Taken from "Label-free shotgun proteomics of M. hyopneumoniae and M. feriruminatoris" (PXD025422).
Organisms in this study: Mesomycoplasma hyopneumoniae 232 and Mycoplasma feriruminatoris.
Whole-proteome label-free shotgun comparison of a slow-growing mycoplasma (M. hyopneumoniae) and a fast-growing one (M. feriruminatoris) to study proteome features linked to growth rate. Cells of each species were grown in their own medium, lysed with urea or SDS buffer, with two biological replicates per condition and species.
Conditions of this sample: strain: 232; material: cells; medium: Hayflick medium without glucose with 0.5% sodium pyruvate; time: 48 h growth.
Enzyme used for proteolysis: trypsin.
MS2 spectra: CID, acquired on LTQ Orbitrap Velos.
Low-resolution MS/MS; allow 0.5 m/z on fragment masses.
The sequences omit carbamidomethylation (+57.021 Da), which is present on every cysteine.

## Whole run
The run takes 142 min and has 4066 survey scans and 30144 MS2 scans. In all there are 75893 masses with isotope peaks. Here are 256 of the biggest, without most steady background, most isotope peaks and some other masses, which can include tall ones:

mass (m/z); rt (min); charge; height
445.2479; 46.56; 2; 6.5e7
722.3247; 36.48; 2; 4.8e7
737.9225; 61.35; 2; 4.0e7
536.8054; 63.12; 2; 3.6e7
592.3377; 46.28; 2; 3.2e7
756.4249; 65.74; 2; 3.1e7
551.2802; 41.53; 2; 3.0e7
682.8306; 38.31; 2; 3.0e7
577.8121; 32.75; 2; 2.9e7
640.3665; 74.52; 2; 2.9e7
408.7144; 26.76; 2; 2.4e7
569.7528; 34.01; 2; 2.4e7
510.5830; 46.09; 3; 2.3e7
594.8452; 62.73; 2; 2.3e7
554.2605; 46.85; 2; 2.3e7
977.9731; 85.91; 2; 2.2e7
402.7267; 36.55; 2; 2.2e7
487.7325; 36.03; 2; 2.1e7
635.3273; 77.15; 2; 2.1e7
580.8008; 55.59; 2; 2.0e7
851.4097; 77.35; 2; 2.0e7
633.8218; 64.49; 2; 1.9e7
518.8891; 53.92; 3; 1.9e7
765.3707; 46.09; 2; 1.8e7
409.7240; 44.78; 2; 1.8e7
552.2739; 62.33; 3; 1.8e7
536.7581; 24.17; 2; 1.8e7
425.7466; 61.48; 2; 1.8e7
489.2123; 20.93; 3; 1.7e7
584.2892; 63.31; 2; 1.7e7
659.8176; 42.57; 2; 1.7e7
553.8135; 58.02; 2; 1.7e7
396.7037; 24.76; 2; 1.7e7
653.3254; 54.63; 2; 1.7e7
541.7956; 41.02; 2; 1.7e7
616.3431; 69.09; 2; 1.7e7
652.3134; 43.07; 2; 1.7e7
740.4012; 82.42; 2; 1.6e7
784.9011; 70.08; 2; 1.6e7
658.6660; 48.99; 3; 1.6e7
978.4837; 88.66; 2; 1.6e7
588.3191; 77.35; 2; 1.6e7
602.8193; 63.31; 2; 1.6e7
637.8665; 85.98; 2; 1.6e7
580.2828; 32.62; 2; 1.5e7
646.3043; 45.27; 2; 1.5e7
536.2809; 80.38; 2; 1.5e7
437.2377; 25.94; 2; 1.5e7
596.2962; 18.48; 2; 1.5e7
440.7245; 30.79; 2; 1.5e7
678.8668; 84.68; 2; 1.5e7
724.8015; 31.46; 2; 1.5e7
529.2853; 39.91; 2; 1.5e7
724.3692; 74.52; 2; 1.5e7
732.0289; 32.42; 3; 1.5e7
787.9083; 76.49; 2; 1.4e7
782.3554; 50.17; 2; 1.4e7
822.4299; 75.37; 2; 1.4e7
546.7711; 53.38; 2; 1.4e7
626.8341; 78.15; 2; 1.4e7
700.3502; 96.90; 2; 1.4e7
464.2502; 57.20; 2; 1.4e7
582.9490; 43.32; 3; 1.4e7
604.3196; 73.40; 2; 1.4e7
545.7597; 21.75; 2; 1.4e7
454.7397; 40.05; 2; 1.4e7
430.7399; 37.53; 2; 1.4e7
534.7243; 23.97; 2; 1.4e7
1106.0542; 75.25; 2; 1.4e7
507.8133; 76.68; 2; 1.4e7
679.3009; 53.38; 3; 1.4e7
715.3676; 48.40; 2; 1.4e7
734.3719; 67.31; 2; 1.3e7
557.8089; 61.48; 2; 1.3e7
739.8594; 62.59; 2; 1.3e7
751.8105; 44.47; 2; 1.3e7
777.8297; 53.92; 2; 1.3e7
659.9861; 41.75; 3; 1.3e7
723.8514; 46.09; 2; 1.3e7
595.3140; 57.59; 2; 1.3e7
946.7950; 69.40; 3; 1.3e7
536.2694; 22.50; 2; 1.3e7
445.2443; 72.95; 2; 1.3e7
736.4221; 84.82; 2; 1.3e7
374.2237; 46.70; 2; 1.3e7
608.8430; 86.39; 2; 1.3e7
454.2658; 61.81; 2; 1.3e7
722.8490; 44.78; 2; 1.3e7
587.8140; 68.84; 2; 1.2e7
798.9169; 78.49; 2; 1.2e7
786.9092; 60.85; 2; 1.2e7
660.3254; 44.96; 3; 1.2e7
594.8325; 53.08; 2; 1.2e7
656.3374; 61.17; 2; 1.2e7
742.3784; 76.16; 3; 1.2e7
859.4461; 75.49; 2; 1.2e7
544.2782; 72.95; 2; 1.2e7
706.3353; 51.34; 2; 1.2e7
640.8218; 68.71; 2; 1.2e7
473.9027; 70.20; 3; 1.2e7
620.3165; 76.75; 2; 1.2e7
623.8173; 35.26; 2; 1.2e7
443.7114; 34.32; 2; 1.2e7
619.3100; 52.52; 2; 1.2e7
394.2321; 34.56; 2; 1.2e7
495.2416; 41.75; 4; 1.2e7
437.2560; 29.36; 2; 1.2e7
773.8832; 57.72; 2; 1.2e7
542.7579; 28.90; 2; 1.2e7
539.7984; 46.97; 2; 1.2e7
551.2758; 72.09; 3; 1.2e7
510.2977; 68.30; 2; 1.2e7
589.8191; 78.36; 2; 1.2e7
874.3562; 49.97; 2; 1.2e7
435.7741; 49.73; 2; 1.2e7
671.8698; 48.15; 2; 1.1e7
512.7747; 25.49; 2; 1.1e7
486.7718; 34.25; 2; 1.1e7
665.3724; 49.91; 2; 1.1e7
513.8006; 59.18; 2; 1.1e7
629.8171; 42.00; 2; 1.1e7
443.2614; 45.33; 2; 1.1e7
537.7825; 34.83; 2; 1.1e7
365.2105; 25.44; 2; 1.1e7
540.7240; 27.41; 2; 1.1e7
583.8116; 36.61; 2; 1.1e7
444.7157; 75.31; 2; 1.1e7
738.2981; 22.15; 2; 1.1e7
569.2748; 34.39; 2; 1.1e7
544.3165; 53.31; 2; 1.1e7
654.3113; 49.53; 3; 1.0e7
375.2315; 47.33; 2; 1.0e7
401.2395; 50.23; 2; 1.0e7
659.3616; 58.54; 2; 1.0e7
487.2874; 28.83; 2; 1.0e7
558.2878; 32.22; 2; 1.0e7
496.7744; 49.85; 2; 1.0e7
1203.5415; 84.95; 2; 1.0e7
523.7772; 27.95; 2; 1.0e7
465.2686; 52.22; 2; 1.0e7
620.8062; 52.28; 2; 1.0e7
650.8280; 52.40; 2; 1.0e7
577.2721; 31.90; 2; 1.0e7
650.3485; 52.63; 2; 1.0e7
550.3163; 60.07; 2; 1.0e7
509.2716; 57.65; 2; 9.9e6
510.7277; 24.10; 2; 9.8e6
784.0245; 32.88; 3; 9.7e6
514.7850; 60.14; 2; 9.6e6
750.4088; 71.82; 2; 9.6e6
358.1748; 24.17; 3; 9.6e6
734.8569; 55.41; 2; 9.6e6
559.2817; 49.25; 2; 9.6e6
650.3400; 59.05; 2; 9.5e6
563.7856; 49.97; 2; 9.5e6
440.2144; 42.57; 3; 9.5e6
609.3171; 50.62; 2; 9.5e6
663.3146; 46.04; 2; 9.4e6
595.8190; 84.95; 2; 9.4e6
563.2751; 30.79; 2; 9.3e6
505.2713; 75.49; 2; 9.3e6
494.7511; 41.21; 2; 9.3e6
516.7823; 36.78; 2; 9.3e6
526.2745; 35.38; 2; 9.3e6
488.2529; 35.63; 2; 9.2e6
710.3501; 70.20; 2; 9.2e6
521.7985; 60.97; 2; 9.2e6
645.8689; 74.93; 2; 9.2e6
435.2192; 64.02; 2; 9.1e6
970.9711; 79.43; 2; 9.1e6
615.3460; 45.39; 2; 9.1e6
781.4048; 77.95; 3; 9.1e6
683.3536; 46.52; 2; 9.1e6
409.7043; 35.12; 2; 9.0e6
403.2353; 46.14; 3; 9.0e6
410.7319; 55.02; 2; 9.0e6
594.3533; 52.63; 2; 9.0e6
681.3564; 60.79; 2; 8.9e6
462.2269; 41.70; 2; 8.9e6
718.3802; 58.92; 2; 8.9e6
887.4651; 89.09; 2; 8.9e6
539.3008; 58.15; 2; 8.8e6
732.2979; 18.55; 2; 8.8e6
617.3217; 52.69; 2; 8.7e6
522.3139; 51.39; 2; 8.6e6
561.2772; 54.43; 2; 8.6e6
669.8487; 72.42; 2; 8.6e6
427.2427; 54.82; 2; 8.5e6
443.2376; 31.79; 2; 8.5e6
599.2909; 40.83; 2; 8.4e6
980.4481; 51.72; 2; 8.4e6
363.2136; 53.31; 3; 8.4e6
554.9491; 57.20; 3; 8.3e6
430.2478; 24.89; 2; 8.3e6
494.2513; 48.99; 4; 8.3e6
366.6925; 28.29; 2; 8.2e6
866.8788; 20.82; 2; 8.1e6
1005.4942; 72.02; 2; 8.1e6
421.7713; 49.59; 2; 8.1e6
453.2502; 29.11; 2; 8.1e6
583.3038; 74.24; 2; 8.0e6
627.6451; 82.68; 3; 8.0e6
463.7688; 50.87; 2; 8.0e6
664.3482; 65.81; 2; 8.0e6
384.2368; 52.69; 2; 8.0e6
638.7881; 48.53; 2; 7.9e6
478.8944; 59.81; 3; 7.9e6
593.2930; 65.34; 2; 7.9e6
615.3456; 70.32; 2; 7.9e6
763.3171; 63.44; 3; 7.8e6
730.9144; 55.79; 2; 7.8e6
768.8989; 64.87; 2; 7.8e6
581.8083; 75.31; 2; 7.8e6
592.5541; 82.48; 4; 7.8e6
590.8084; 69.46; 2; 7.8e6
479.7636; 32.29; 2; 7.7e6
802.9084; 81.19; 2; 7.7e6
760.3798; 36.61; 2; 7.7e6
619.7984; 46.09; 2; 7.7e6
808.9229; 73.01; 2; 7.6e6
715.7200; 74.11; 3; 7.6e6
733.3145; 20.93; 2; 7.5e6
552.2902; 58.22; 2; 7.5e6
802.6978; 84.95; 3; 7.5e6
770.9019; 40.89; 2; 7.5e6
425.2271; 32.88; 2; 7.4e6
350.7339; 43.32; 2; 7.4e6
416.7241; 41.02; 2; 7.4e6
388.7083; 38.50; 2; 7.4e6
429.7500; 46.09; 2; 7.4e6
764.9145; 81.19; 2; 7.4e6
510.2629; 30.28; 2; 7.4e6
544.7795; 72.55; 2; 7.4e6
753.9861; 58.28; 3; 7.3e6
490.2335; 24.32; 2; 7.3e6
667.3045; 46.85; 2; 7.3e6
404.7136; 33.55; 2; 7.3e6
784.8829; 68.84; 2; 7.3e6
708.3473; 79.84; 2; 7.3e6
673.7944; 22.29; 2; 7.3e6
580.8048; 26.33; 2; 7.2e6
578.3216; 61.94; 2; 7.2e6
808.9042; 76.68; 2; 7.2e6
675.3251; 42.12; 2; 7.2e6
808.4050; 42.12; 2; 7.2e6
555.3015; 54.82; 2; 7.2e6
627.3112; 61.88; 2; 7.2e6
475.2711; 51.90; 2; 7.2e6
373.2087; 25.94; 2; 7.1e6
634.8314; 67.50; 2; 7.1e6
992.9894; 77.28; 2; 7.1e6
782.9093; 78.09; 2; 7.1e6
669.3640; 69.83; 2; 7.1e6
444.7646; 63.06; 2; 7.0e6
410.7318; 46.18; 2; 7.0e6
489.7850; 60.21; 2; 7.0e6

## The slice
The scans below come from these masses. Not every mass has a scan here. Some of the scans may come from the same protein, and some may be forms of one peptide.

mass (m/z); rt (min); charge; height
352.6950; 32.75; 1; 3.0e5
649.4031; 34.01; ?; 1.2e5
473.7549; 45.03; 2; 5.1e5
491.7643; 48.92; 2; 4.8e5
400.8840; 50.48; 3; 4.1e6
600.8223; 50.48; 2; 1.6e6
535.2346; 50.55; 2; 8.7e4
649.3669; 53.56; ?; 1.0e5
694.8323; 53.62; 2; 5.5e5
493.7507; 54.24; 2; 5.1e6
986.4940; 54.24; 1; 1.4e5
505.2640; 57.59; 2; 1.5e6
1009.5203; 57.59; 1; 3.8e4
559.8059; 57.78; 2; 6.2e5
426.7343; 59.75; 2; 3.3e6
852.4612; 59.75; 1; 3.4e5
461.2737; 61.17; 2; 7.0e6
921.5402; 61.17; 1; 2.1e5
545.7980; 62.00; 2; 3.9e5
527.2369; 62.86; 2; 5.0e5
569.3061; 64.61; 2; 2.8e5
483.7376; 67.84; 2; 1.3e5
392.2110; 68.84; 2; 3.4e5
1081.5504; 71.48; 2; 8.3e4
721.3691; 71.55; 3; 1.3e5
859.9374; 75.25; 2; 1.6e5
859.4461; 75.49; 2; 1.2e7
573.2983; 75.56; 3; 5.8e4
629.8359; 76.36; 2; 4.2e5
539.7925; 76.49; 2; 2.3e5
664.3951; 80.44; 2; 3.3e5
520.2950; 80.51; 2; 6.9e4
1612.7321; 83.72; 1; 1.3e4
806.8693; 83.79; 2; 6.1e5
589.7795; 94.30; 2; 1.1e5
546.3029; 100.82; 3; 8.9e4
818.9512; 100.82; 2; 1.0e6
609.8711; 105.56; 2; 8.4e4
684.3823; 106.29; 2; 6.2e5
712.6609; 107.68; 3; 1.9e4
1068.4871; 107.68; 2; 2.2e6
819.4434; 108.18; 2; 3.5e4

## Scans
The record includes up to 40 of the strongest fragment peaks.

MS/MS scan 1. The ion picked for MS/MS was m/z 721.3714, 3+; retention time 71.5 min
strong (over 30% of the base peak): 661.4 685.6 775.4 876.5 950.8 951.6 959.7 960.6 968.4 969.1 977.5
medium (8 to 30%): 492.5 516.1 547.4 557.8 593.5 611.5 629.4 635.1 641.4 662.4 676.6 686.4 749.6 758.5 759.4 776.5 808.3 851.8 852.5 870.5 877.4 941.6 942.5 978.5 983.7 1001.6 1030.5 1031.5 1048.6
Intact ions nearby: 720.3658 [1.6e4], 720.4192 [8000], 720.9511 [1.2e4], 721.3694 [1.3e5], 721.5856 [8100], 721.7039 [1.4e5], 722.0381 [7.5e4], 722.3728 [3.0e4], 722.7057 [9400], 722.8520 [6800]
Rank 1: LISESVGTTLIATTNNENER
P(correct): 99%
Could also be: none close
Source protein: Heat-inducible transcription repressor HrcA (hrcA, Q602E0, Mesomycoplasma hyopneumoniae)
Fragment assignments:
492.5 → b10-H2O^2
547.4 → y4
557.8 → b11^2
593.5 → b12^2
629.4 → b6
635.1 → b13-H2O^2
661.4 → y5
662.4 → y5 M+1
685.6 → b14-H2O^2
686.4 → b7
775.4 → y6
776.5 → y6 M+1
870.5 → b9-H2O
876.5 → y7
877.4 → y7 M+1
968.4 → y18^2
977.5 → y8
978.5 → y8 M+1
1001.6 → b10
1030.5 → y9-H2O
1031.5 → y9-NH3
1048.6 → y9

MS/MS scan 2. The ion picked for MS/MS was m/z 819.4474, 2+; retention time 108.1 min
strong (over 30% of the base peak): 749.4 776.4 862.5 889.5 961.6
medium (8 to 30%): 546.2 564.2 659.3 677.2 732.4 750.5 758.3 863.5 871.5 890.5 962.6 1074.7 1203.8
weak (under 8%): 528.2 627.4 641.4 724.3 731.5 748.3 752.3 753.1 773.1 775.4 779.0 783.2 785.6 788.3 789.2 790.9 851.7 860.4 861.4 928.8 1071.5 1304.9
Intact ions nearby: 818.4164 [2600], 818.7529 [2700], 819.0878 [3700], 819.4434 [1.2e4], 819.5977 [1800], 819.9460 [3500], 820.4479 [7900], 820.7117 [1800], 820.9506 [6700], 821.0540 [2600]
Rank 1: N[+0.9840]FATEIVLPSAFSIK
P(correct): 90%
Could also be: none close
Source protein: P110 membrane protein (p110, Q600G1, Mesomycoplasma hyopneumoniae)
Fragment assignments:
546.2 → b5-H2O
564.2 → b5
659.3 → b6-H2O
677.2 → b6
731.5 → y7-H2O
732.4 → y7-NH3
748.3 → a7
749.4 → y7
750.5 → y7 M+1
758.3 → b7-H2O
776.4 → b7
862.5 → y8
863.5 → y8 M+1
871.5 → b8-H2O
889.5 → b8
890.5 → b8 M+1
961.6 → y9
962.6 → y9 M+1
1074.7 → y10
1203.8 → y11
1304.9 → y12

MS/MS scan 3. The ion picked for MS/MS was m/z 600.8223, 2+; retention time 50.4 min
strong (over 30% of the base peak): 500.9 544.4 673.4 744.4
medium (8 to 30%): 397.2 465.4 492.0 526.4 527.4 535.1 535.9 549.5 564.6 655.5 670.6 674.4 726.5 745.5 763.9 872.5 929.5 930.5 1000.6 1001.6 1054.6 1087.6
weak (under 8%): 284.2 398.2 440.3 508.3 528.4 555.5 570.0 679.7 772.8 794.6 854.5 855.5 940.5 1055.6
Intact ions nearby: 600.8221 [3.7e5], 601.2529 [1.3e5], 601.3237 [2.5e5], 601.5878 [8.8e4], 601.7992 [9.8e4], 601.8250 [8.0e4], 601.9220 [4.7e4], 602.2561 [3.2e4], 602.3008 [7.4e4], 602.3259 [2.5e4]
Rank 1: ISAGQAFELHK
P(correct): 99%
Could also be: none close
Source protein: P110 membrane protein (p110, Q600G1, Mesomycoplasma hyopneumoniae)
Fragment assignments:
284.2 → y2
397.2 → y3
398.2 → y3 M+1
440.3 → b5-NH3
465.4 → y8^2
492.0 → y9-H2O^2
500.9 → y9^2
508.3 → y4-H2O
526.4 → y4
544.4 → y10^2
673.4 → y5
674.4 → y5 M+1
744.4 → y6
745.5 → y6 M+1
854.5 → y7-H2O
872.5 → y7
929.5 → y8
930.5 → y8 M+1
1000.6 → y9
1001.6 → y9 M+1
1054.6 → b10
1055.6 → b10 M+1
1087.6 → y10

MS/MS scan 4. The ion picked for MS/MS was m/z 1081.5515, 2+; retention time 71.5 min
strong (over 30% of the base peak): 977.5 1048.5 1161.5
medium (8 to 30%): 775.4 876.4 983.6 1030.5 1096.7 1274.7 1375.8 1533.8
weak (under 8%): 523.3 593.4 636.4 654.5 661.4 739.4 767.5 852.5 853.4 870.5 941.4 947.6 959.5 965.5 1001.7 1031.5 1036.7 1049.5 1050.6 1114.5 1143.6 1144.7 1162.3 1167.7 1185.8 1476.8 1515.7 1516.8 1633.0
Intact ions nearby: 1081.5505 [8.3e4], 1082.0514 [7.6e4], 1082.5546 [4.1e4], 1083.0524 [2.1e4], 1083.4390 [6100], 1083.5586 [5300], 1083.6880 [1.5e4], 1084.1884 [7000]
The same neutral mass as scan 1, at another charge and at about the same time. Recurring here: scan 1's b10, y5, y6, y7, y8 and y9.
Rank 1: LISESVGTTLIATTNNENER
P(correct): 99%
Could also be: none close
Source protein: Heat-inducible transcription repressor HrcA (hrcA, Q602E0, Mesomycoplasma hyopneumoniae)
Fragment assignments:
661.4 → y5
767.5 → y14^2
775.4 → y6
870.5 → b9-H2O
876.4 → y7
977.5 → y8
983.6 → b10-H2O
1001.7 → b10
1030.5 → y9-H2O
1048.5 → y9
1049.5 → y9 M+1
1096.7 → b11-H2O
1143.6 → y10-H2O
1144.7 → y10-NH3
1161.5 → y10
1167.7 → b12-H2O
1185.8 → b12
1274.7 → y11
1375.8 → y12
1476.8 → y13
1533.8 → y14
1633.0 → y15

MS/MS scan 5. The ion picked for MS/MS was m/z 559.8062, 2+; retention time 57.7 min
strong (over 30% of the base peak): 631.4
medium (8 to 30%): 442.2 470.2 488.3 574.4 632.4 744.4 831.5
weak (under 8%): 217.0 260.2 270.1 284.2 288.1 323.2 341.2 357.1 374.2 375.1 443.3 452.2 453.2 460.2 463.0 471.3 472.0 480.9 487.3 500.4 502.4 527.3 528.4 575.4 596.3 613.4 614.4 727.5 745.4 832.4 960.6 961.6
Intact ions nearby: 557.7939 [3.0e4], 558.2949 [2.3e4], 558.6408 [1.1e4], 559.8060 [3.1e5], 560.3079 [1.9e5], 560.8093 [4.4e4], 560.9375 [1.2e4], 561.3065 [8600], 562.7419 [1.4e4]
Rank 1: TGESIGSLNLK
P(correct): 99%
Could also be: none close
Source protein: Heat-inducible transcription repressor HrcA (hrcA, Q602E0, Mesomycoplasma hyopneumoniae)
Fragment assignments:
260.2 → y2
270.1 → b3-H2O
288.1 → b3
374.2 → y3
375.1 → b4
460.2 → a5
470.2 → b5-H2O
471.3 → b5-H2O M+1
480.9 → y9^2
487.3 → y4
488.3 → b5
527.3 → b6-H2O
528.4 → b6-H2O M+1
574.4 → y5
575.4 → y5 M+1
613.4 → y6-H2O
631.4 → y6
744.4 → y7
831.5 → y8
832.4 → y8 M+1
960.6 → y9
961.6 → y9 M+1

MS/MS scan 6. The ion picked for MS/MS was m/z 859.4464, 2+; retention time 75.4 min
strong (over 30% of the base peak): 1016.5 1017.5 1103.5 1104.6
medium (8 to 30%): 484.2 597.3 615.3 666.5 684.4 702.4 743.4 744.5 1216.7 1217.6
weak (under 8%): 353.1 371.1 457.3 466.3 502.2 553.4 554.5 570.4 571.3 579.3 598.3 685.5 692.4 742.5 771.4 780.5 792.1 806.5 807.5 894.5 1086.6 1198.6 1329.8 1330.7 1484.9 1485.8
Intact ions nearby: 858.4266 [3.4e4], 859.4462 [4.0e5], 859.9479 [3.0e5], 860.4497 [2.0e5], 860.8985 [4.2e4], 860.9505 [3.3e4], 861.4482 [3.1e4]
Rank 1: SATELLSPINDTELSK
P(correct): 99%
Could also be: none close
Source protein: P110 membrane protein (p110, Q600G1, Mesomycoplasma hyopneumoniae)
Fragment assignments:
371.1 → b4-H2O
484.2 → b5-H2O
502.2 → b5
597.3 → b6-H2O
598.3 → b6-H2O M+1
615.3 → b6
684.4 → b7-H2O
685.5 → b7-H2O M+1
692.4 → y6
702.4 → b7
780.5 → y14^2
806.5 → y7
807.5 → y7 M+1
894.5 → b9-H2O
1016.5 → y9
1017.5 → y9 M+1
1086.6 → y10-NH3
1103.5 → y10
1104.6 → y10 M+1
1216.7 → y11
1217.6 → y11 M+1
1329.8 → y12
1330.7 → y12 M+1
1484.9 → b14
1485.8 → b14 M+1

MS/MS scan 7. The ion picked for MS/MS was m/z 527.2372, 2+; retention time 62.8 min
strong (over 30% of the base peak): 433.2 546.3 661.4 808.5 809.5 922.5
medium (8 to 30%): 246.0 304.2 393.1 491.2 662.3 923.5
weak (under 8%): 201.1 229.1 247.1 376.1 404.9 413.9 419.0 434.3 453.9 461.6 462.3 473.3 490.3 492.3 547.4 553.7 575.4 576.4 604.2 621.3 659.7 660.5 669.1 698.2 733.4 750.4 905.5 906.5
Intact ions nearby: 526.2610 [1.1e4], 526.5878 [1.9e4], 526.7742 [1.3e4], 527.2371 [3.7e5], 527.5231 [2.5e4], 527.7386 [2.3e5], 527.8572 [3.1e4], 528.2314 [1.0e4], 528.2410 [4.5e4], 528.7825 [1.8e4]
Rank 1: MNFDLEER
P(correct): 99%
Could also be: none close
Source protein: Uncharacterized protein (mhp547, Q600A9, Mesomycoplasma hyopneumoniae)
Fragment assignments:
229.1 → b2-NH3
246.0 → b2
304.2 → y2
376.1 → b3-NH3
393.1 → b3
404.9 → y6^2
433.2 → y3
434.3 → y3 M+1
490.3 → b4-H2O
491.2 → b4-NH3
492.3 → b4-NH3 M+1
546.3 → y4
547.4 → y4 M+1
604.2 → b5-NH3
621.3 → b5
661.4 → y5
662.3 → y5 M+1
733.4 → b6-NH3
750.4 → b6
808.5 → y6
809.5 → y6 M+1
905.5 → y7-NH3
906.5 → y7-NH3 M+1
922.5 → y7
923.5 → y7 M+1

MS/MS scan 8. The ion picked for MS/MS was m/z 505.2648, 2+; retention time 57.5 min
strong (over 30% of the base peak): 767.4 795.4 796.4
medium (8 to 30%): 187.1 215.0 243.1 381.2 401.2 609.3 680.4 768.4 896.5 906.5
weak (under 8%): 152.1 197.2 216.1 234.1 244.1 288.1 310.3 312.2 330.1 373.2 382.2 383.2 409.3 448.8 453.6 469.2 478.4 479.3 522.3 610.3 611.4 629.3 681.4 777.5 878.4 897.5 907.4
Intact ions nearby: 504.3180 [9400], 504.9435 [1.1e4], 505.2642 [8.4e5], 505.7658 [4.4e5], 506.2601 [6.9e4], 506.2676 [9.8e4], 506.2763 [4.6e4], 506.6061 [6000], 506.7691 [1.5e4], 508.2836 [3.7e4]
Rank 1: LTDAIDFSK
P(correct): 99%
Could also be: none close
Source protein: P110 membrane protein (p110, Q600G1, Mesomycoplasma hyopneumoniae)
Fragment assignments:
187.1 → a2
197.2 → b2-H2O
215.0 → b2
234.1 → y2
312.2 → b3-H2O
330.1 → b3
373.2 → a4
381.2 → y3
382.2 → y3 M+1
401.2 → b4
448.8 → y8^2
478.4 → y4-H2O
609.3 → y5
610.3 → y5 M+1
629.3 → b6
680.4 → y6
681.4 → y6 M+1
795.4 → y7
796.4 → y7 M+1
878.4 → y8-H2O
896.5 → y8
897.5 → y8 M+1

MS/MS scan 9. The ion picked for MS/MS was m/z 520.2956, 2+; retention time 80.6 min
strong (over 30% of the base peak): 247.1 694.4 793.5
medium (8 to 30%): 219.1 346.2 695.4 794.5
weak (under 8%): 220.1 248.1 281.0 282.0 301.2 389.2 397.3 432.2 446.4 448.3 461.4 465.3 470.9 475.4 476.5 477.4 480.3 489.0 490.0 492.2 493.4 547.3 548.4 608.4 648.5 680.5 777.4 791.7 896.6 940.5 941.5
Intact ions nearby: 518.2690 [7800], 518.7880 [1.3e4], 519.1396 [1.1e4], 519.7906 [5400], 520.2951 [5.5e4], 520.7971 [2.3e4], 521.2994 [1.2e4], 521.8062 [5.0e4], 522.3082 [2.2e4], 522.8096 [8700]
Rank 1: VFVFDAITK
P(correct): 99%
Could also be: none close
Source protein: P110 membrane protein (p110, Q600G1, Mesomycoplasma hyopneumoniae)
Fragment assignments:
219.1 → a2
247.1 → b2
346.2 → b3
397.3 → y7^2
432.2 → y4
470.9 → y8^2
547.3 → y5
548.4 → y5 M+1
694.4 → y6
695.4 → y6 M+1
793.5 → y7
794.5 → y7 M+1
940.5 → y8
941.5 → y8 M+1

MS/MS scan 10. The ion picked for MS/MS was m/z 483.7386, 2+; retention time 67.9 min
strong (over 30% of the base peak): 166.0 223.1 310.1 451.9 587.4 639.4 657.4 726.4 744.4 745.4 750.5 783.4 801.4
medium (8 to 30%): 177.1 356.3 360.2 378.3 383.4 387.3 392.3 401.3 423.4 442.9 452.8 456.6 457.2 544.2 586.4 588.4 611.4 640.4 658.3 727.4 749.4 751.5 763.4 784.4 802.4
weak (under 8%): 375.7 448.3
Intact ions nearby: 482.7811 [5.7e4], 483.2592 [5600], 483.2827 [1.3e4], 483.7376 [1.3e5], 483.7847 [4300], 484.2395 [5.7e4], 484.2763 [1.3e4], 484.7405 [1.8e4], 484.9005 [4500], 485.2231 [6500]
Rank 1: AFHTSLSGF
P(correct): 99%
Could also be: none close
Source protein: P110 membrane protein (p110, Q600G1, Mesomycoplasma hyopneumoniae)
Fragment assignments:
166.0 → y1
223.1 → y2
310.1 → y3
401.3 → b8^2
448.3 → y8^2
457.2 → b4
544.2 → b5
611.4 → y6
639.4 → b6-H2O
640.4 → b6-H2O M+1
657.4 → b6
658.3 → b6 M+1
726.4 → b7-H2O
727.4 → b7-H2O M+1
744.4 → b7
745.4 → b7 M+1
783.4 → b8-H2O
784.4 → b8-H2O M+1
801.4 → b8
802.4 → b8 M+1

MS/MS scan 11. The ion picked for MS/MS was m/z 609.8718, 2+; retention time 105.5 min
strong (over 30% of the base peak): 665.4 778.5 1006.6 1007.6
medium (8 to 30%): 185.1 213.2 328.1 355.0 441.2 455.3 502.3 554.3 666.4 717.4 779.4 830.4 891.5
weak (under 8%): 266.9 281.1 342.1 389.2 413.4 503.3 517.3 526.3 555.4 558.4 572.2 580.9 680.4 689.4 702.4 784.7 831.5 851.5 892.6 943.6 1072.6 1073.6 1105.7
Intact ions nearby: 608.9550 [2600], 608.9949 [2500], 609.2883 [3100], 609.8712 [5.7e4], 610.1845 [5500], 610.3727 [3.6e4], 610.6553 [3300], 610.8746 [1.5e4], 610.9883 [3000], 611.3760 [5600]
Rank 1: LVDLLYIIEK
P(correct): 99%
Could also be: none close
Source protein: Heat-inducible transcription repressor HrcA (hrcA, Q602E0, Mesomycoplasma hyopneumoniae)
Fragment assignments:
185.1 → a2
213.2 → b2
328.1 → b3
389.2 → y3
413.4 → a4
441.2 → b4
502.3 → y4
503.3 → y4 M+1
526.3 → a5
554.3 → b5
555.4 → b5 M+1
665.4 → y5
666.4 → y5 M+1
689.4 → a6
717.4 → b6
778.5 → y6
779.4 → y6 M+1
830.4 → b7
831.5 → b7 M+1
891.5 → y7
892.6 → y7 M+1
943.6 → b8
1006.6 → y8
1007.6 → y8 M+1
1072.6 → b9
1073.6 → b9 M+1
1105.7 → y9

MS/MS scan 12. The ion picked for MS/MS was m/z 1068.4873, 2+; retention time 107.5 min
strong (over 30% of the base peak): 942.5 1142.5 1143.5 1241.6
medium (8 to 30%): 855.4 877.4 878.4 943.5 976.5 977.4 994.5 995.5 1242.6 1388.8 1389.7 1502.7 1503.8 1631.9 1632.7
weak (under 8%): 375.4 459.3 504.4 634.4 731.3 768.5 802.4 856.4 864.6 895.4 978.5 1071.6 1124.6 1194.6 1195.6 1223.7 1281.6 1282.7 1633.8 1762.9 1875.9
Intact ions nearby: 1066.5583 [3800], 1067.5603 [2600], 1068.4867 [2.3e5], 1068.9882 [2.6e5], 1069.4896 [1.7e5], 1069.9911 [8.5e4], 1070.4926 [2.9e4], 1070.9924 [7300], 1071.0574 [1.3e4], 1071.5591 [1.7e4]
Rank 1: EDFIENFVAESSTYELDK
P(correct): 99%
Could also be: none close
Source protein: P110 membrane protein (p110, Q600G1, Mesomycoplasma hyopneumoniae)
Fragment assignments:
375.4 → y3
504.4 → y4
634.4 → b5
731.3 → b6-NH3
768.5 → y6
855.4 → y7
856.4 → y7 M+1
877.4 → b7-H2O
895.4 → b7
942.5 → y8
943.5 → y8 M+1
976.5 → b8-H2O
977.4 → b8-NH3
978.5 → b8-NH3 M+1
994.5 → b8
995.5 → b8 M+1
1071.6 → y9
1124.6 → y10-H2O
1142.5 → y10
1143.5 → y10 M+1
1194.6 → b10
1195.6 → b10 M+1
1223.7 → y11-H2O
1241.6 → y11
1242.6 → y11 M+1
1281.6 → b11
1282.7 → b11 M+1
1388.8 → y12
1389.7 → y12 M+1
1502.7 → y13
1631.9 → y14
1632.7 → b14
1633.8 → b14 M+1

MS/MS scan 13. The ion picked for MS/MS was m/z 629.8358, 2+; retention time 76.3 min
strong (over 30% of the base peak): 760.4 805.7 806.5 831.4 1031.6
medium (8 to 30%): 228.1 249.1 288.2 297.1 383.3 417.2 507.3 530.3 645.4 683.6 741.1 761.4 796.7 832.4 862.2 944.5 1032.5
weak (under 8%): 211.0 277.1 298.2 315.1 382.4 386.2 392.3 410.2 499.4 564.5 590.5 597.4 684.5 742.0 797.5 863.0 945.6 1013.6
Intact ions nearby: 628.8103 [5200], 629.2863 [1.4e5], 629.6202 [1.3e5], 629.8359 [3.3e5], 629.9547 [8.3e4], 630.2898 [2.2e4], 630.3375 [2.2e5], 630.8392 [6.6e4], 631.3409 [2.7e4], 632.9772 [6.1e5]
Rank 1: LNSLADDLEIR
P(correct): 99%
Could also be: none close
Source protein: Uncharacterized protein (mhp547, Q600A9, Mesomycoplasma hyopneumoniae)
Fragment assignments:
211.0 → b2-NH3
228.1 → b2
288.2 → y2
297.1 → b3-H2O
315.1 → b3
410.2 → b4-H2O
417.2 → y3
499.4 → b5
507.3 → y9-H2O^2
530.3 → y4
564.5 → y10-H2O^2
597.4 → b6-NH3
645.4 → y5
760.4 → y6
761.4 → y6 M+1
831.4 → y7
832.4 → y7 M+1
944.5 → y8
945.6 → y8 M+1
1013.6 → y9-H2O
1031.6 → y9
1032.5 → y9 M+1

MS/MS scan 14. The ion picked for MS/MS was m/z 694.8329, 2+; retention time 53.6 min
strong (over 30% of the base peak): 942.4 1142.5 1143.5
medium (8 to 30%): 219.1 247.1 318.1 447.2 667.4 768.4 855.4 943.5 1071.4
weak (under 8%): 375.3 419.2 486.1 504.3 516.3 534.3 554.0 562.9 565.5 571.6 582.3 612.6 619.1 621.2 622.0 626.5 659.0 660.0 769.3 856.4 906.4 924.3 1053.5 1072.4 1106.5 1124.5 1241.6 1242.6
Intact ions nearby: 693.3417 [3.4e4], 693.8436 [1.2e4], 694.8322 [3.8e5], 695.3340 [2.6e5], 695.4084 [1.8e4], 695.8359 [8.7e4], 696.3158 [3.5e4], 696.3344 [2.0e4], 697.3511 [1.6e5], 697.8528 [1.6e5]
Relative to scan 12, the neutral mass is about 747.31 Da lighter. The peaks in common include that scan's y3, y4, y6, y7, y8, y9, y10 and y11. Shifted by that mass: scan 12's b8 to 247.1 (b2 here), b10 to 447.2 (b4 here), b11 to 534.3 (b5 here).
Rank 1: FVAESSTYELDK
P(correct): 99%
Could also be: none close
Source protein: P110 membrane protein (p110, Q600G1, Mesomycoplasma hyopneumoniae)
Fragment assignments:
219.1 → a2
247.1 → b2
318.1 → b3
375.3 → y3
419.2 → a4
447.2 → b4
504.3 → y4
516.3 → b5-H2O
534.3 → b5
562.9 → y10-H2O^2
667.4 → y5
768.4 → y6
769.3 → y6 M+1
855.4 → y7
856.4 → y7 M+1
942.4 → y8
943.5 → y8 M+1
1053.5 → y9-H2O
1071.4 → y9
1072.4 → y9 M+1
1124.5 → y10-H2O
1142.5 → y10
1143.5 → y10 M+1
1241.6 → y11
1242.6 → b11

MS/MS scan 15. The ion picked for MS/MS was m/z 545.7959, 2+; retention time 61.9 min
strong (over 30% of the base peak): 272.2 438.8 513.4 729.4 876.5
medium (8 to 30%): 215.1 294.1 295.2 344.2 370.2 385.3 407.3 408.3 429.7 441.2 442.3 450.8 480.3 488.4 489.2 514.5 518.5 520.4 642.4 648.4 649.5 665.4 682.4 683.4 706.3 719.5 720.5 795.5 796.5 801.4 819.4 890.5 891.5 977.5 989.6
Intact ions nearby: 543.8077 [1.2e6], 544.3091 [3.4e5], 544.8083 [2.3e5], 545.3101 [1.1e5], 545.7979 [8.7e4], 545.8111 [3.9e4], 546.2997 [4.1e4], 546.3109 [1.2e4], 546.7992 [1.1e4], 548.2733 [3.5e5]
Rank 1: ITFSEQIPR
P(correct): 95%
Could also be: none close
Source protein: Heat-inducible transcription repressor HrcA (hrcA, Q602E0, Mesomycoplasma hyopneumoniae)
Fragment assignments:
215.1 → b2
272.2 → y2
344.2 → b3-H2O
385.3 → y3
438.8 → y7^2
489.2 → y8^2
513.4 → y4
514.5 → y4 M+1
642.4 → y5
706.3 → b6
729.4 → y6
801.4 → b7-H2O
819.4 → b7
876.5 → y7
977.5 → y8

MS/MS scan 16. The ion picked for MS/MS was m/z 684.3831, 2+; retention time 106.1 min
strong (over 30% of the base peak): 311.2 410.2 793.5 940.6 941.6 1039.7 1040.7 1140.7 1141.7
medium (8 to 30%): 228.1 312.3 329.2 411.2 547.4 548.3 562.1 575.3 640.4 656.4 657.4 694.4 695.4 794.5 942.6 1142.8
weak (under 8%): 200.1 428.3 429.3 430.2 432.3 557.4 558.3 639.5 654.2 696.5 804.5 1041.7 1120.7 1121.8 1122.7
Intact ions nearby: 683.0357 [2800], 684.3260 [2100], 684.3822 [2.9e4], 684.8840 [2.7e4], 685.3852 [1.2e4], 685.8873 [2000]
Compared with scan 9, this peptide measures about 328.17 Da heavier. Recurring here: scan 9's y4, y5, y6, y7 and y8. Moved by the same mass: that scan's b2 to 575.3 (b5 here).
Rank 1: NLTVFVFDAITK
P(correct): 99%
Could also be: none close
Source protein: P110 membrane protein (p110, Q600G1, Mesomycoplasma hyopneumoniae)
Fragment assignments:
200.1 → a2
228.1 → b2
311.2 → b3-H2O
329.2 → b3
410.2 → b4-H2O
428.3 → b4
432.3 → y4
547.4 → y5
557.4 → b5-H2O
558.3 → b5-NH3
562.1 → y10-H2O^2
575.3 → b5
656.4 → b6-H2O
694.4 → y6
695.4 → y6 M+1
793.5 → y7
794.5 → y7 M+1
804.5 → b7-NH3
940.6 → y8
941.6 → y8 M+1
1039.7 → y9
1120.7 → b10
1122.7 → y10-H2O
1140.7 → y10

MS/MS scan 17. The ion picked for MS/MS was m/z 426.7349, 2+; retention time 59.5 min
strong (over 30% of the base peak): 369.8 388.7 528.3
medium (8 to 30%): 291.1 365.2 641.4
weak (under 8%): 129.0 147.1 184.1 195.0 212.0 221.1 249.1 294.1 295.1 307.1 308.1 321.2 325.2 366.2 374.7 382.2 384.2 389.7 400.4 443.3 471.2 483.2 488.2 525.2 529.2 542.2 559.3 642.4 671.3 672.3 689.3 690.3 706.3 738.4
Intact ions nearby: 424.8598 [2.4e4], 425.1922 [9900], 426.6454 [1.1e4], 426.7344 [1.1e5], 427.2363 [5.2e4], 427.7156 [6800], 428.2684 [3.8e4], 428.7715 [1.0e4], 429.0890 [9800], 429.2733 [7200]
Rank 1: NPLYAFK
P(correct): 99%
Could also be: none close
Source protein: P110 membrane protein (p110, Q600G1, Mesomycoplasma hyopneumoniae)
Fragment assignments:
147.1 → y1
195.0 → b2-NH3
212.0 → b2
294.1 → y2
307.1 → b3-H2O
308.1 → b3-NH3
321.2 → y5^2
325.2 → b3
365.2 → y3
366.2 → y3 M+1
369.8 → y6^2
471.2 → b4-NH3
488.2 → b4
528.3 → y4
529.2 → y4 M+1
559.3 → b5
641.4 → y5
642.4 → y5 M+1
689.3 → b6-NH3
690.3 → b6-NH3 M+1
706.3 → b6
738.4 → y6

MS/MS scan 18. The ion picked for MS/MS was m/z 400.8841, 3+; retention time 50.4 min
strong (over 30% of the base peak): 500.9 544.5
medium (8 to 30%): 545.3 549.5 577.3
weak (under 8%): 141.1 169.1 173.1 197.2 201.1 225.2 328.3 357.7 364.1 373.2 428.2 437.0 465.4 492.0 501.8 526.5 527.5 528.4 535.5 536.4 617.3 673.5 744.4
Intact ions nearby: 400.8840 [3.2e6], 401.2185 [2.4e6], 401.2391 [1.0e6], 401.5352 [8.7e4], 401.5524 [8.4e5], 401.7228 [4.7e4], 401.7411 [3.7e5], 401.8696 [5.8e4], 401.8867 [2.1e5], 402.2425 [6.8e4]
The same neutral mass as scan 3, at another charge and at about the same time. Shared peaks include scan 3's y4, y8^2, y9^2 and y10^2.
Rank 1: ISAGQAFELHK
P(correct): 99%
Could also be: none close
Source protein: P110 membrane protein (p110, Q600G1, Mesomycoplasma hyopneumoniae)
Fragment assignments:
173.1 → a2
201.1 → b2
373.2 → y6^2
465.4 → y8^2
500.9 → y9^2
526.5 → y4
535.5 → y10-H2O^2
544.5 → y10^2

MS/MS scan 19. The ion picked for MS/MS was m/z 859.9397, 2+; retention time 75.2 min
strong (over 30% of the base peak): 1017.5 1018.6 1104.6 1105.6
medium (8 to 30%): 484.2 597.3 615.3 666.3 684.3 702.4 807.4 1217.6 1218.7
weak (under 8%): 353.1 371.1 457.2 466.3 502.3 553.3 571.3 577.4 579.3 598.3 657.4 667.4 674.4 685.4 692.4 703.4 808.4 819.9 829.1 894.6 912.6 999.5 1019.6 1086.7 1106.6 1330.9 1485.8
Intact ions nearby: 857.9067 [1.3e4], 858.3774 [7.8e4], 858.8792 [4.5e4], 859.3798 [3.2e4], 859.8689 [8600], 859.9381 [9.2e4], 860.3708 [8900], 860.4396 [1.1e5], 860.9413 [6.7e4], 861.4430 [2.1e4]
Compared with scan 6, the neutral mass is about 0.99 Da heavier. Shared peaks include that scan's b5, b6, b7 and y6.
Rank 1: SATELLSPIN[+0.9840]DTELSK
P(correct): 99%
Could also be: none close
Source protein: P110 membrane protein (p110, Q600G1, Mesomycoplasma hyopneumoniae)
Fragment assignments:
371.1 → b4-H2O
484.2 → b5-H2O
502.3 → b5
577.4 → y5
597.3 → b6-H2O
615.3 → b6
666.3 → y12^2
684.3 → b7-H2O
692.4 → y6
702.4 → b7
703.4 → b7 M+1
807.4 → y7
808.4 → y7 M+1
894.6 → b9-H2O
912.6 → b9
1017.5 → y9
1018.6 → y9 M+1
1086.7 → y10-H2O
1104.6 → y10
1105.6 → y10 M+1
1217.6 → y11
1218.7 → y11 M+1
1330.9 → y12
1485.8 → b14

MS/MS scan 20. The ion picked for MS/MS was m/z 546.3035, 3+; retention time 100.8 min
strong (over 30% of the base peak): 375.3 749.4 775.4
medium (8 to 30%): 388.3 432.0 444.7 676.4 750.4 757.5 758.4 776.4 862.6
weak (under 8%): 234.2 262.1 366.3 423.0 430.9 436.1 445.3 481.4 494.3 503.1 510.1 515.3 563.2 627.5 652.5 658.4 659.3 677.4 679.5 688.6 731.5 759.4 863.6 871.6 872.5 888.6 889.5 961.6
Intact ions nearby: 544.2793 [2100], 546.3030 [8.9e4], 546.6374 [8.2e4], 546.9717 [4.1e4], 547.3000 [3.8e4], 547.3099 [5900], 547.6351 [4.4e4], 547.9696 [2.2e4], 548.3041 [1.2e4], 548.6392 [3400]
Against scan 2, this peptide measures about 0.99 Da lighter. The peaks in common include that scan's y7, y8 and y9.
Rank 1: NFATEIVLPSAFSIK
P(correct): 99%
Could also be: none close
Source protein: P110 membrane protein (p110, Q600G1, Mesomycoplasma hyopneumoniae)
Fragment assignments:
234.2 → a2
262.1 → b2
375.3 → y7^2
388.3 → b7^2
432.0 → y8^2
444.7 → b8^2
494.3 → y4
563.2 → b5
652.5 → y6
658.4 → b6-H2O
659.3 → b6-NH3
676.4 → b6
677.4 → b6 M+1
688.6 → y13^2
731.5 → y7-H2O
749.4 → y7
750.4 → y7 M+1
757.5 → b7-H2O
758.4 → b7-NH3
759.4 → b7-NH3 M+1
775.4 → b7
776.4 → b7 M+1
862.6 → y8
863.6 → y8 M+1
871.6 → b8-NH3
872.5 → b8-NH3 M+1
888.6 → b8
889.5 → b8 M+1
961.6 → y9

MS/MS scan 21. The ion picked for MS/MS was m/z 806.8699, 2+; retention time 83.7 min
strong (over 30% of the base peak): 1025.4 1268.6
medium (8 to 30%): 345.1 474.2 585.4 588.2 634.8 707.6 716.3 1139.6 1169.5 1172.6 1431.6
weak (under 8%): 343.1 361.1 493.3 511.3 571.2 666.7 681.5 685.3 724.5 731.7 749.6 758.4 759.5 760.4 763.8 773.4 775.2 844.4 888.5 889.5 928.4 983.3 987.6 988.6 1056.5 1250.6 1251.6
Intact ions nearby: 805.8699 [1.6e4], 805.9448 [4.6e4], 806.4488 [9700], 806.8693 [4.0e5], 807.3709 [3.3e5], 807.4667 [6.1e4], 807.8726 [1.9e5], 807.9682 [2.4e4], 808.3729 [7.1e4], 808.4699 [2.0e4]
Rank 1: NDMINPDQQIVYY
P(correct): 99%
Could also be: none close
Source protein: Uncharacterized protein (mhp547, Q600A9, Mesomycoplasma hyopneumoniae)
Fragment assignments:
343.1 → b3-H2O
345.1 → y2
361.1 → b3
474.2 → b4
571.2 → b5-NH3
588.2 → b5
1025.4 → y8
1056.5 → b9
1139.6 → y9
1169.5 → b10
1250.6 → b11-H2O
1251.6 → b11-NH3
1268.6 → b11
1431.6 → b12

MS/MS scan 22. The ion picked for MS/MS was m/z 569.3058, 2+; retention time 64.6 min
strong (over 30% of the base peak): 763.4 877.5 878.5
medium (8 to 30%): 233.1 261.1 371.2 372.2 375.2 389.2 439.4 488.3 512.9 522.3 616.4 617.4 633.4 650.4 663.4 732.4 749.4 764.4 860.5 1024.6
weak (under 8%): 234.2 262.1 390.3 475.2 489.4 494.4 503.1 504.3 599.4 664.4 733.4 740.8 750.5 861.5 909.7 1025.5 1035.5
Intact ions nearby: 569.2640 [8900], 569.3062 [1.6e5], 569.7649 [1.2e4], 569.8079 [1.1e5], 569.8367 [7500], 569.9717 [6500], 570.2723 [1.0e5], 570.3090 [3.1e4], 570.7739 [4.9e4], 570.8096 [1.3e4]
Rank 1: IFNFQVQNK
P(correct): 99%
Could also be: none close
Source protein: Heat-inducible transcription repressor HrcA (hrcA, Q602E0, Mesomycoplasma hyopneumoniae)
Fragment assignments:
233.1 → a2
261.1 → y2 or b2
371.2 → y3-H2O
372.2 → y3-NH3
375.2 → b3
389.2 → y3
390.3 → y3 M+1
439.4 → y7^2
488.3 → y4
489.4 → y4 M+1
504.3 → b4-H2O
512.9 → y8^2
522.3 → b4
599.4 → y5-NH3
616.4 → y5
617.4 → y5 M+1
633.4 → b5-NH3
650.4 → b5
732.4 → b6-NH3
733.4 → b6-NH3 M+1
749.4 → b6
750.5 → b6 M+1
763.4 → y6
764.4 → y6 M+1
860.5 → b7-NH3 or y7-NH3
877.5 → y7
878.5 → y7 M+1
1024.6 → y8
1025.5 → y8 M+1

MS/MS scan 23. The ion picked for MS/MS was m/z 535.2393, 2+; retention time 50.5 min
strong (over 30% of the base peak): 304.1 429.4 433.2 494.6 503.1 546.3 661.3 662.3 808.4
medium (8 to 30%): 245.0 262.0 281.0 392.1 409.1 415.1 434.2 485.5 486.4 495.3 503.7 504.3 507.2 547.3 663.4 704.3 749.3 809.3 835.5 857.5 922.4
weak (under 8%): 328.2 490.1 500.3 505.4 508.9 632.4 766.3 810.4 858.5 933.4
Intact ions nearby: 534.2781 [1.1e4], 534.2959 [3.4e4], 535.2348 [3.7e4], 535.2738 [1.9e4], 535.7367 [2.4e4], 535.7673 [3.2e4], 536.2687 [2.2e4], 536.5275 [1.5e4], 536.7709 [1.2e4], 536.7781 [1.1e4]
Compared with scan 7, this peptide measures about 16.00 Da heavier. The peaks in common include scan 7's y2, y3, y4, y5, y6 and y7. Moved by the same mass: scan 7's b2 to 262.0, b3 to 409.1, b6 to 766.3.
Rank 1: M[+15.9949]NFDLEER
P(correct): 90%
Could also be: none close
Source protein: Uncharacterized protein (mhp547, Q600A9, Mesomycoplasma hyopneumoniae)
Fragment assignments:
245.0 → b2-NH3
262.0 → b2
304.1 → y2
392.1 → b3-NH3
409.1 → b3
415.1 → y3-H2O
433.2 → y3
434.2 → y3 M+1
507.2 → b4-NH3
546.3 → y4
547.3 → y4 M+1
661.3 → y5
662.3 → y5 M+1
749.3 → b6-NH3
766.3 → b6
808.4 → y6
809.3 → y6 M+1
922.4 → y7

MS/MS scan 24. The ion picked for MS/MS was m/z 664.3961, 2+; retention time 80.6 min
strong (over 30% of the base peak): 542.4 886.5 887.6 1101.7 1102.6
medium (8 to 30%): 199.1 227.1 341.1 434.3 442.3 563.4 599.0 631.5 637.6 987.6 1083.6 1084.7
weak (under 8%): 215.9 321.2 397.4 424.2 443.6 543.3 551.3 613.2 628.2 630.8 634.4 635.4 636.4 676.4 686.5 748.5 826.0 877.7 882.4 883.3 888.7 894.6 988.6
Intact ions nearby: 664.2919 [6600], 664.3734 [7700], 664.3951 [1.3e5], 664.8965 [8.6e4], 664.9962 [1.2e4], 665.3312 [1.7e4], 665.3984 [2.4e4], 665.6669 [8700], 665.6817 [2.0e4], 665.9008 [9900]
Rank 1: LINTPLLEISSK
P(correct): 99%
Could also be: none close
Source protein: Heat-inducible transcription repressor HrcA (hrcA, Q602E0, Mesomycoplasma hyopneumoniae)
Fragment assignments:
199.1 → a2
227.1 → b2
321.2 → y3
341.1 → b3
424.2 → b4-H2O
434.3 → y4
442.3 → b4
542.4 → y10-H2O^2
551.3 → y10^2
563.4 → y5
599.0 → y11-H2O^2
634.4 → b6-H2O
676.4 → y6
748.5 → b7-NH3
886.5 → y8
887.6 → y8 M+1
894.6 → b8
987.6 → y9
988.6 → y9 M+1
1083.6 → y10-H2O
1084.7 → y10-H2O M+1
1101.7 → y10
1102.6 → y10 M+1

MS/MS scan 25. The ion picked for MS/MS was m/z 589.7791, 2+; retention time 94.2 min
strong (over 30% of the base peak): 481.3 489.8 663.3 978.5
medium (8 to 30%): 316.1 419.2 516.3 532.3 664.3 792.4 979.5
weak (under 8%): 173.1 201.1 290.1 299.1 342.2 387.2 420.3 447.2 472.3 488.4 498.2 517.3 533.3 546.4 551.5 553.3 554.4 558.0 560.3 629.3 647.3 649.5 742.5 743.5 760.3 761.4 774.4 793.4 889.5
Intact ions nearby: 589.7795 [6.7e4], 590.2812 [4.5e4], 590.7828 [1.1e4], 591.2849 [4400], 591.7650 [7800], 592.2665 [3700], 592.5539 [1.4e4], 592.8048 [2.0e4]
Rank 1: SIWEMLEDR
P(correct): 99%
Could also be: none close
Source protein: Heat-inducible transcription repressor HrcA (hrcA, Q602E0, Mesomycoplasma hyopneumoniae)
Fragment assignments:
173.1 → a2
201.1 → b2
290.1 → y2
387.2 → b3
419.2 → y3
420.3 → y3 M+1
489.8 → y7^2
498.2 → b4-H2O
516.3 → b4
517.3 → b4 M+1
532.3 → y4
533.3 → y4 M+1
629.3 → b5-H2O
647.3 → b5
663.3 → y5
664.3 → y5 M+1
742.5 → b6-H2O
743.5 → b6-H2O M+1
760.3 → b6
761.4 → b6 M+1
774.4 → y6-H2O
792.4 → y6
793.4 → y6 M+1
889.5 → b7
978.5 → y7
979.5 → y7 M+1

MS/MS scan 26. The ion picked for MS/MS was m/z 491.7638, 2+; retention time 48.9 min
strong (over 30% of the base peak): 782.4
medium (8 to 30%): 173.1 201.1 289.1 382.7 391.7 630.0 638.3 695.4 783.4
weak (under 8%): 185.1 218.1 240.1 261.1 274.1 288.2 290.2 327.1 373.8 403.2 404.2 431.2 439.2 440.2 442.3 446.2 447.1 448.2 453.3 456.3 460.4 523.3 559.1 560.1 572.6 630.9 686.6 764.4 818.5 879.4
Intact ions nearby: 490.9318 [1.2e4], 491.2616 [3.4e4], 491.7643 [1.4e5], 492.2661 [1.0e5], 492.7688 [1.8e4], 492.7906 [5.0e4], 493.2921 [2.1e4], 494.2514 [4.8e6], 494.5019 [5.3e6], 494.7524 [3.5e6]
Rank 1: SLSGFSSVAK
P(correct): 99%
Could also be: none close
Source protein: P110 membrane protein (p110, Q600G1, Mesomycoplasma hyopneumoniae)
Fragment assignments:
173.1 → a2
201.1 → b2
218.1 → y2
288.2 → b3
327.1 → b4-H2O
382.7 → y8-H2O^2
391.7 → y8^2
404.2 → y4
439.2 → y9-H2O^2
448.2 → y9^2
638.3 → y6
695.4 → y7
764.4 → y8-H2O
782.4 → y8
783.4 → y8 M+1
818.5 → b9-H2O

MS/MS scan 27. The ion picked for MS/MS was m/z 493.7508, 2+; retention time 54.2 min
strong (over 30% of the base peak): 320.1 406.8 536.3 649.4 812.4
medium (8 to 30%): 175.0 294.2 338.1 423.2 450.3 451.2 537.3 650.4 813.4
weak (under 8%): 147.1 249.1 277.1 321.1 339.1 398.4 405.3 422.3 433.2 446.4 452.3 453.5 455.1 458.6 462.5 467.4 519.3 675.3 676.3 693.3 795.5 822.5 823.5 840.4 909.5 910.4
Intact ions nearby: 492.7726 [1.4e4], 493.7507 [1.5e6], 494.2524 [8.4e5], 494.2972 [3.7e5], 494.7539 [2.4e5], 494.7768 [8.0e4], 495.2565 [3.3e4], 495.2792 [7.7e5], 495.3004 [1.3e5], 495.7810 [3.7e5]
Rank 1: SSYLNQFK
P(correct): 99%
Could also be: none close
Source protein: P110 membrane protein (p110, Q600G1, Mesomycoplasma hyopneumoniae)
Fragment assignments:
175.0 → b2
277.1 → y2-NH3
294.2 → y2
320.1 → b3-H2O
338.1 → b3
405.3 → y3-NH3
406.8 → y6^2
422.3 → y3
423.2 → a4
433.2 → b4-H2O
450.3 → y7^2
451.2 → b4
452.3 → b4 M+1
519.3 → y4-NH3
536.3 → y4
537.3 → y4 M+1
649.4 → y5
650.4 → y5 M+1
675.3 → b6-H2O
676.3 → b6-NH3
693.3 → b6
795.5 → y6-NH3
812.4 → y6
813.4 → y6 M+1
822.5 → b7-H2O
823.5 → b7-NH3
840.4 → b7

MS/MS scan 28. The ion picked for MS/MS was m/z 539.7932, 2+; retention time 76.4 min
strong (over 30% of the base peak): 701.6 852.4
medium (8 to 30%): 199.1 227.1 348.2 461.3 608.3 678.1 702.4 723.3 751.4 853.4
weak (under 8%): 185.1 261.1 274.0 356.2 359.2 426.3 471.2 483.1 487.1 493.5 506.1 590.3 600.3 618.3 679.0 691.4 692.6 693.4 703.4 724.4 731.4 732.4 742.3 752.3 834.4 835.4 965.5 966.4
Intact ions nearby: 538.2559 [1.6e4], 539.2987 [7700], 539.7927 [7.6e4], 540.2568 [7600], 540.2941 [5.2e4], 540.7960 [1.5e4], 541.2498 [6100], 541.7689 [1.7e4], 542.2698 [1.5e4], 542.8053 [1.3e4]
Rank 1: LLEDFLSNK
P(correct): 99%
Could also be: none close
Source protein: Heat-inducible transcription repressor HrcA (hrcA, Q602E0, Mesomycoplasma hyopneumoniae)
Fragment assignments:
199.1 → a2
227.1 → b2
261.1 → y2
348.2 → y3
356.2 → b3
461.3 → y4
471.2 → b4
600.3 → b5-H2O
608.3 → y5
618.3 → b5
723.3 → y6
724.4 → y6 M+1
731.4 → b6
732.4 → b6 M+1
834.4 → y7-H2O
852.4 → y7
853.4 → y7 M+1
965.5 → y8
966.4 → y8 M+1

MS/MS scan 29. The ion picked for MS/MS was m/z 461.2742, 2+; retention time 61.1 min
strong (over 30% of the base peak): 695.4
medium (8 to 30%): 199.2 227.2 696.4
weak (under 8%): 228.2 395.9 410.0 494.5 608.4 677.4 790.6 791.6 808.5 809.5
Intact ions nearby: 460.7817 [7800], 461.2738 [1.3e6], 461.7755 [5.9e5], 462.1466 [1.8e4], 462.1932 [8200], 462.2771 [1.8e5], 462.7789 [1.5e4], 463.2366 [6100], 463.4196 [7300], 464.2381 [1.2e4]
Rank 1: IISNFSLK
P(correct): 99%
Could also be: none close
Source protein: P110 membrane protein (p110, Q600G1, Mesomycoplasma hyopneumoniae)
Fragment assignments:
199.2 → a2
227.2 → b2
608.4 → y5
677.4 → y6-H2O
695.4 → y6
696.4 → y6 M+1
790.6 → y7-H2O
808.5 → y7
809.5 → y7 M+1

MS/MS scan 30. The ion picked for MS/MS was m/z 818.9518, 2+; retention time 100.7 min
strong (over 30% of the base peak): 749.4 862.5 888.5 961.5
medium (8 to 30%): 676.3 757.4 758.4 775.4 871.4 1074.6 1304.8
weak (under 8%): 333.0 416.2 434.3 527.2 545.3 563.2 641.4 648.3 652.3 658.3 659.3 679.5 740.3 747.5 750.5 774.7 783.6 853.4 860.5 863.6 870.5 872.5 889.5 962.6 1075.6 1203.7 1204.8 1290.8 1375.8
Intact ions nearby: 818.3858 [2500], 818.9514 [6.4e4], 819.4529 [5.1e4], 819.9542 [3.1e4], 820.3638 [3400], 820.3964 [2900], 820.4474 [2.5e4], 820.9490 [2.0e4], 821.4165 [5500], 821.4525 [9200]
Same neutral mass as scan 20, at another charge and at about the same time. The peaks in common include scan 20's b5, b6, b7, b8, y6, y7, y8 and y9.
Rank 1: NFATEIVLPSAFSIK
P(correct): 99%
Could also be: none close
Source protein: P110 membrane protein (p110, Q600G1, Mesomycoplasma hyopneumoniae)
Fragment assignments:
333.0 → b3
416.2 → b4-H2O
434.3 → b4
545.3 → b5-H2O
563.2 → b5
648.3 → a6
652.3 → y6
658.3 → b6-H2O
676.3 → b6
679.5 → y13-H2O^2
749.4 → y7
750.5 → y7 M+1
757.4 → b7-H2O
758.4 → b7-NH3
775.4 → b7
860.5 → a8
862.5 → y8
863.6 → y8 M+1
870.5 → b8-H2O
871.4 → b8-NH3
872.5 → b8-NH3 M+1
888.5 → b8
889.5 → b8 M+1
961.5 → y9
962.6 → y9 M+1
1074.6 → y10
1075.6 → y10 M+1
1203.7 → y11
1204.8 → y11 M+1
1290.8 → b12
1304.8 → y12
1375.8 → y13

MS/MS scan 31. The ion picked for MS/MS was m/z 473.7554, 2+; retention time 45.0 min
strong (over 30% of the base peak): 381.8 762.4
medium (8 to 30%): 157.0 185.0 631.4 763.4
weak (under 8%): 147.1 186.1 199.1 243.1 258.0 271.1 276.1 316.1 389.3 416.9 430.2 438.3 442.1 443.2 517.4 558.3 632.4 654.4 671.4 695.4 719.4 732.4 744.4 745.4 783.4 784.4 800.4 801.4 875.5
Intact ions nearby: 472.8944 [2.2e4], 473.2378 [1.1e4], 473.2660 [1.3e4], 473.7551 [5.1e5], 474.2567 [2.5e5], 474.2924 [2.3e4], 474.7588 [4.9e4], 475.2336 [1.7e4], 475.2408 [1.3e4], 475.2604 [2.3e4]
Rank 1: AIMNQLEK
P(correct): 99%
Could also be: none close
Source protein: Heat-inducible transcription repressor HrcA (hrcA, Q602E0, Mesomycoplasma hyopneumoniae)
Fragment assignments:
147.1 → y1
157.0 → a2
185.0 → b2
276.1 → y2
316.1 → b3
381.8 → y6^2
389.3 → y3
430.2 → b4
438.3 → y7^2
517.4 → y4
558.3 → b5
631.4 → y5
632.4 → y5 M+1
671.4 → b6
745.4 → y6-NH3
762.4 → y6
763.4 → y6 M+1
783.4 → b7-NH3
784.4 → b7-NH3 M+1
800.4 → b7
801.4 → b7 M+1

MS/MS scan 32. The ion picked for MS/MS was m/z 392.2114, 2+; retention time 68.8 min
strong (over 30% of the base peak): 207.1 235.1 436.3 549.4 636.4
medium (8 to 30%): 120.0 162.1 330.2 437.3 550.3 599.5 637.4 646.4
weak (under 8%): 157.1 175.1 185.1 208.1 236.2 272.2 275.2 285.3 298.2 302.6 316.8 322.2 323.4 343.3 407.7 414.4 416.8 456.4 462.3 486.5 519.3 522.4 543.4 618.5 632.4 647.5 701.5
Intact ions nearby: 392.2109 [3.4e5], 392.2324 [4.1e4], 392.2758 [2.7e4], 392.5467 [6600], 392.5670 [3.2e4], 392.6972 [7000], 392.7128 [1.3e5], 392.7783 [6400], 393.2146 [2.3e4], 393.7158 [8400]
Rank 1: no reliable match

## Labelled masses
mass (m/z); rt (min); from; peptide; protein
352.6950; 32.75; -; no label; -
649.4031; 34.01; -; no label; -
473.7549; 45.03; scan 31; AIMNQLEK; hrcA
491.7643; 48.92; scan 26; SLSGFSSVAK; p110
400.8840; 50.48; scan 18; ISAGQAFELHK; p110
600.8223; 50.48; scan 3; ISAGQAFELHK; p110
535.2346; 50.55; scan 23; M[+15.9949]NFDLEER; mhp547
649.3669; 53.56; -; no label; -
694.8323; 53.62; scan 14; FVAESSTYELDK; p110
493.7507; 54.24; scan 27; SSYLNQFK; p110
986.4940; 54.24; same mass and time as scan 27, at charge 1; SSYLNQFK; p110
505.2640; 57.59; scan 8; LTDAIDFSK; p110
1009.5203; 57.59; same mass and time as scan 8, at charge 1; LTDAIDFSK; p110
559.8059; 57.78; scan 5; TGESIGSLNLK; hrcA
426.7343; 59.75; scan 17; NPLYAFK; p110
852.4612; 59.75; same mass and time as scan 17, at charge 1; NPLYAFK; p110
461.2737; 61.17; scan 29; IISNFSLK; p110
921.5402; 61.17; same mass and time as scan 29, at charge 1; IISNFSLK; p110
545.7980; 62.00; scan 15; ITFSEQIPR; hrcA
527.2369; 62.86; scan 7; MNFDLEER; mhp547
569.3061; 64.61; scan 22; IFNFQVQNK; hrcA
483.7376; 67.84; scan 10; AFHTSLSGF; p110
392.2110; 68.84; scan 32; no label; -
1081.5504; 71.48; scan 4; LISESVGTTLIATTNNENER; hrcA
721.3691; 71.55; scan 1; LISESVGTTLIATTNNENER; hrcA
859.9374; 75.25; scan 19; SATELLSPIN[+0.9840]DTELSK; p110
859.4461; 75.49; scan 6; SATELLSPINDTELSK; p110
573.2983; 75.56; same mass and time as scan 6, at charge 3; SATELLSPINDTELSK; p110
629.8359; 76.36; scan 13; LNSLADDLEIR; mhp547
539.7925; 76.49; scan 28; LLEDFLSNK; hrcA
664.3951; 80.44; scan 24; LINTPLLEISSK; hrcA
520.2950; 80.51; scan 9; VFVFDAITK; p110
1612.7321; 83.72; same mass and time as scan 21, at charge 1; NDMINPDQQIVYY; mhp547
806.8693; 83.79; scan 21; NDMINPDQQIVYY; mhp547
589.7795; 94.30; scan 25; SIWEMLEDR; hrcA
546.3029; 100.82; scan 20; NFATEIVLPSAFSIK; p110
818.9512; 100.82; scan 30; NFATEIVLPSAFSIK; p110
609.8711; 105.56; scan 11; LVDLLYIIEK; hrcA
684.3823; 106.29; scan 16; NLTVFVFDAITK; p110
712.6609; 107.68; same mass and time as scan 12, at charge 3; EDFIENFVAESSTYELDK; p110
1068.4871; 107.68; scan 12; EDFIENFVAESSTYELDK; p110
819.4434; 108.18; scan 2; N[+0.9840]FATEIVLPSAFSIK; p110

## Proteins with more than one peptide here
- Scans 1, 4, 5, 11, 15, 22, 24, 25, 28 and 31: 9 peptides of Heat-inducible transcription repressor HrcA (hrcA, Q602E0, Mesomycoplasma hyopneumoniae). These scans cover residues 22-32, 46-53, 113-132, 162-170, 184-195, 221-229, 249-258, 260-268 and 321-329 of its 335 residues.
- Scans 2, 3, 6, 8, 9, 10, 12, 14, 16, 17, 18, 19, 20, 26, 27, 29 and 30: 13 peptides of P110 membrane protein (p110, Q600G1, Mesomycoplasma hyopneumoniae). These scans cover residues 36-43, 47-70, 76-102, 129-140, 147-178 and 184-198 of its 1410 residues.
- Scans 7, 13, 21 and 23: 3 peptides of Uncharacterized protein (mhp547, Q600A9, Mesomycoplasma hyopneumoniae). These scans cover residues 1-8, 89-99 and 141-153 of its 153 residues.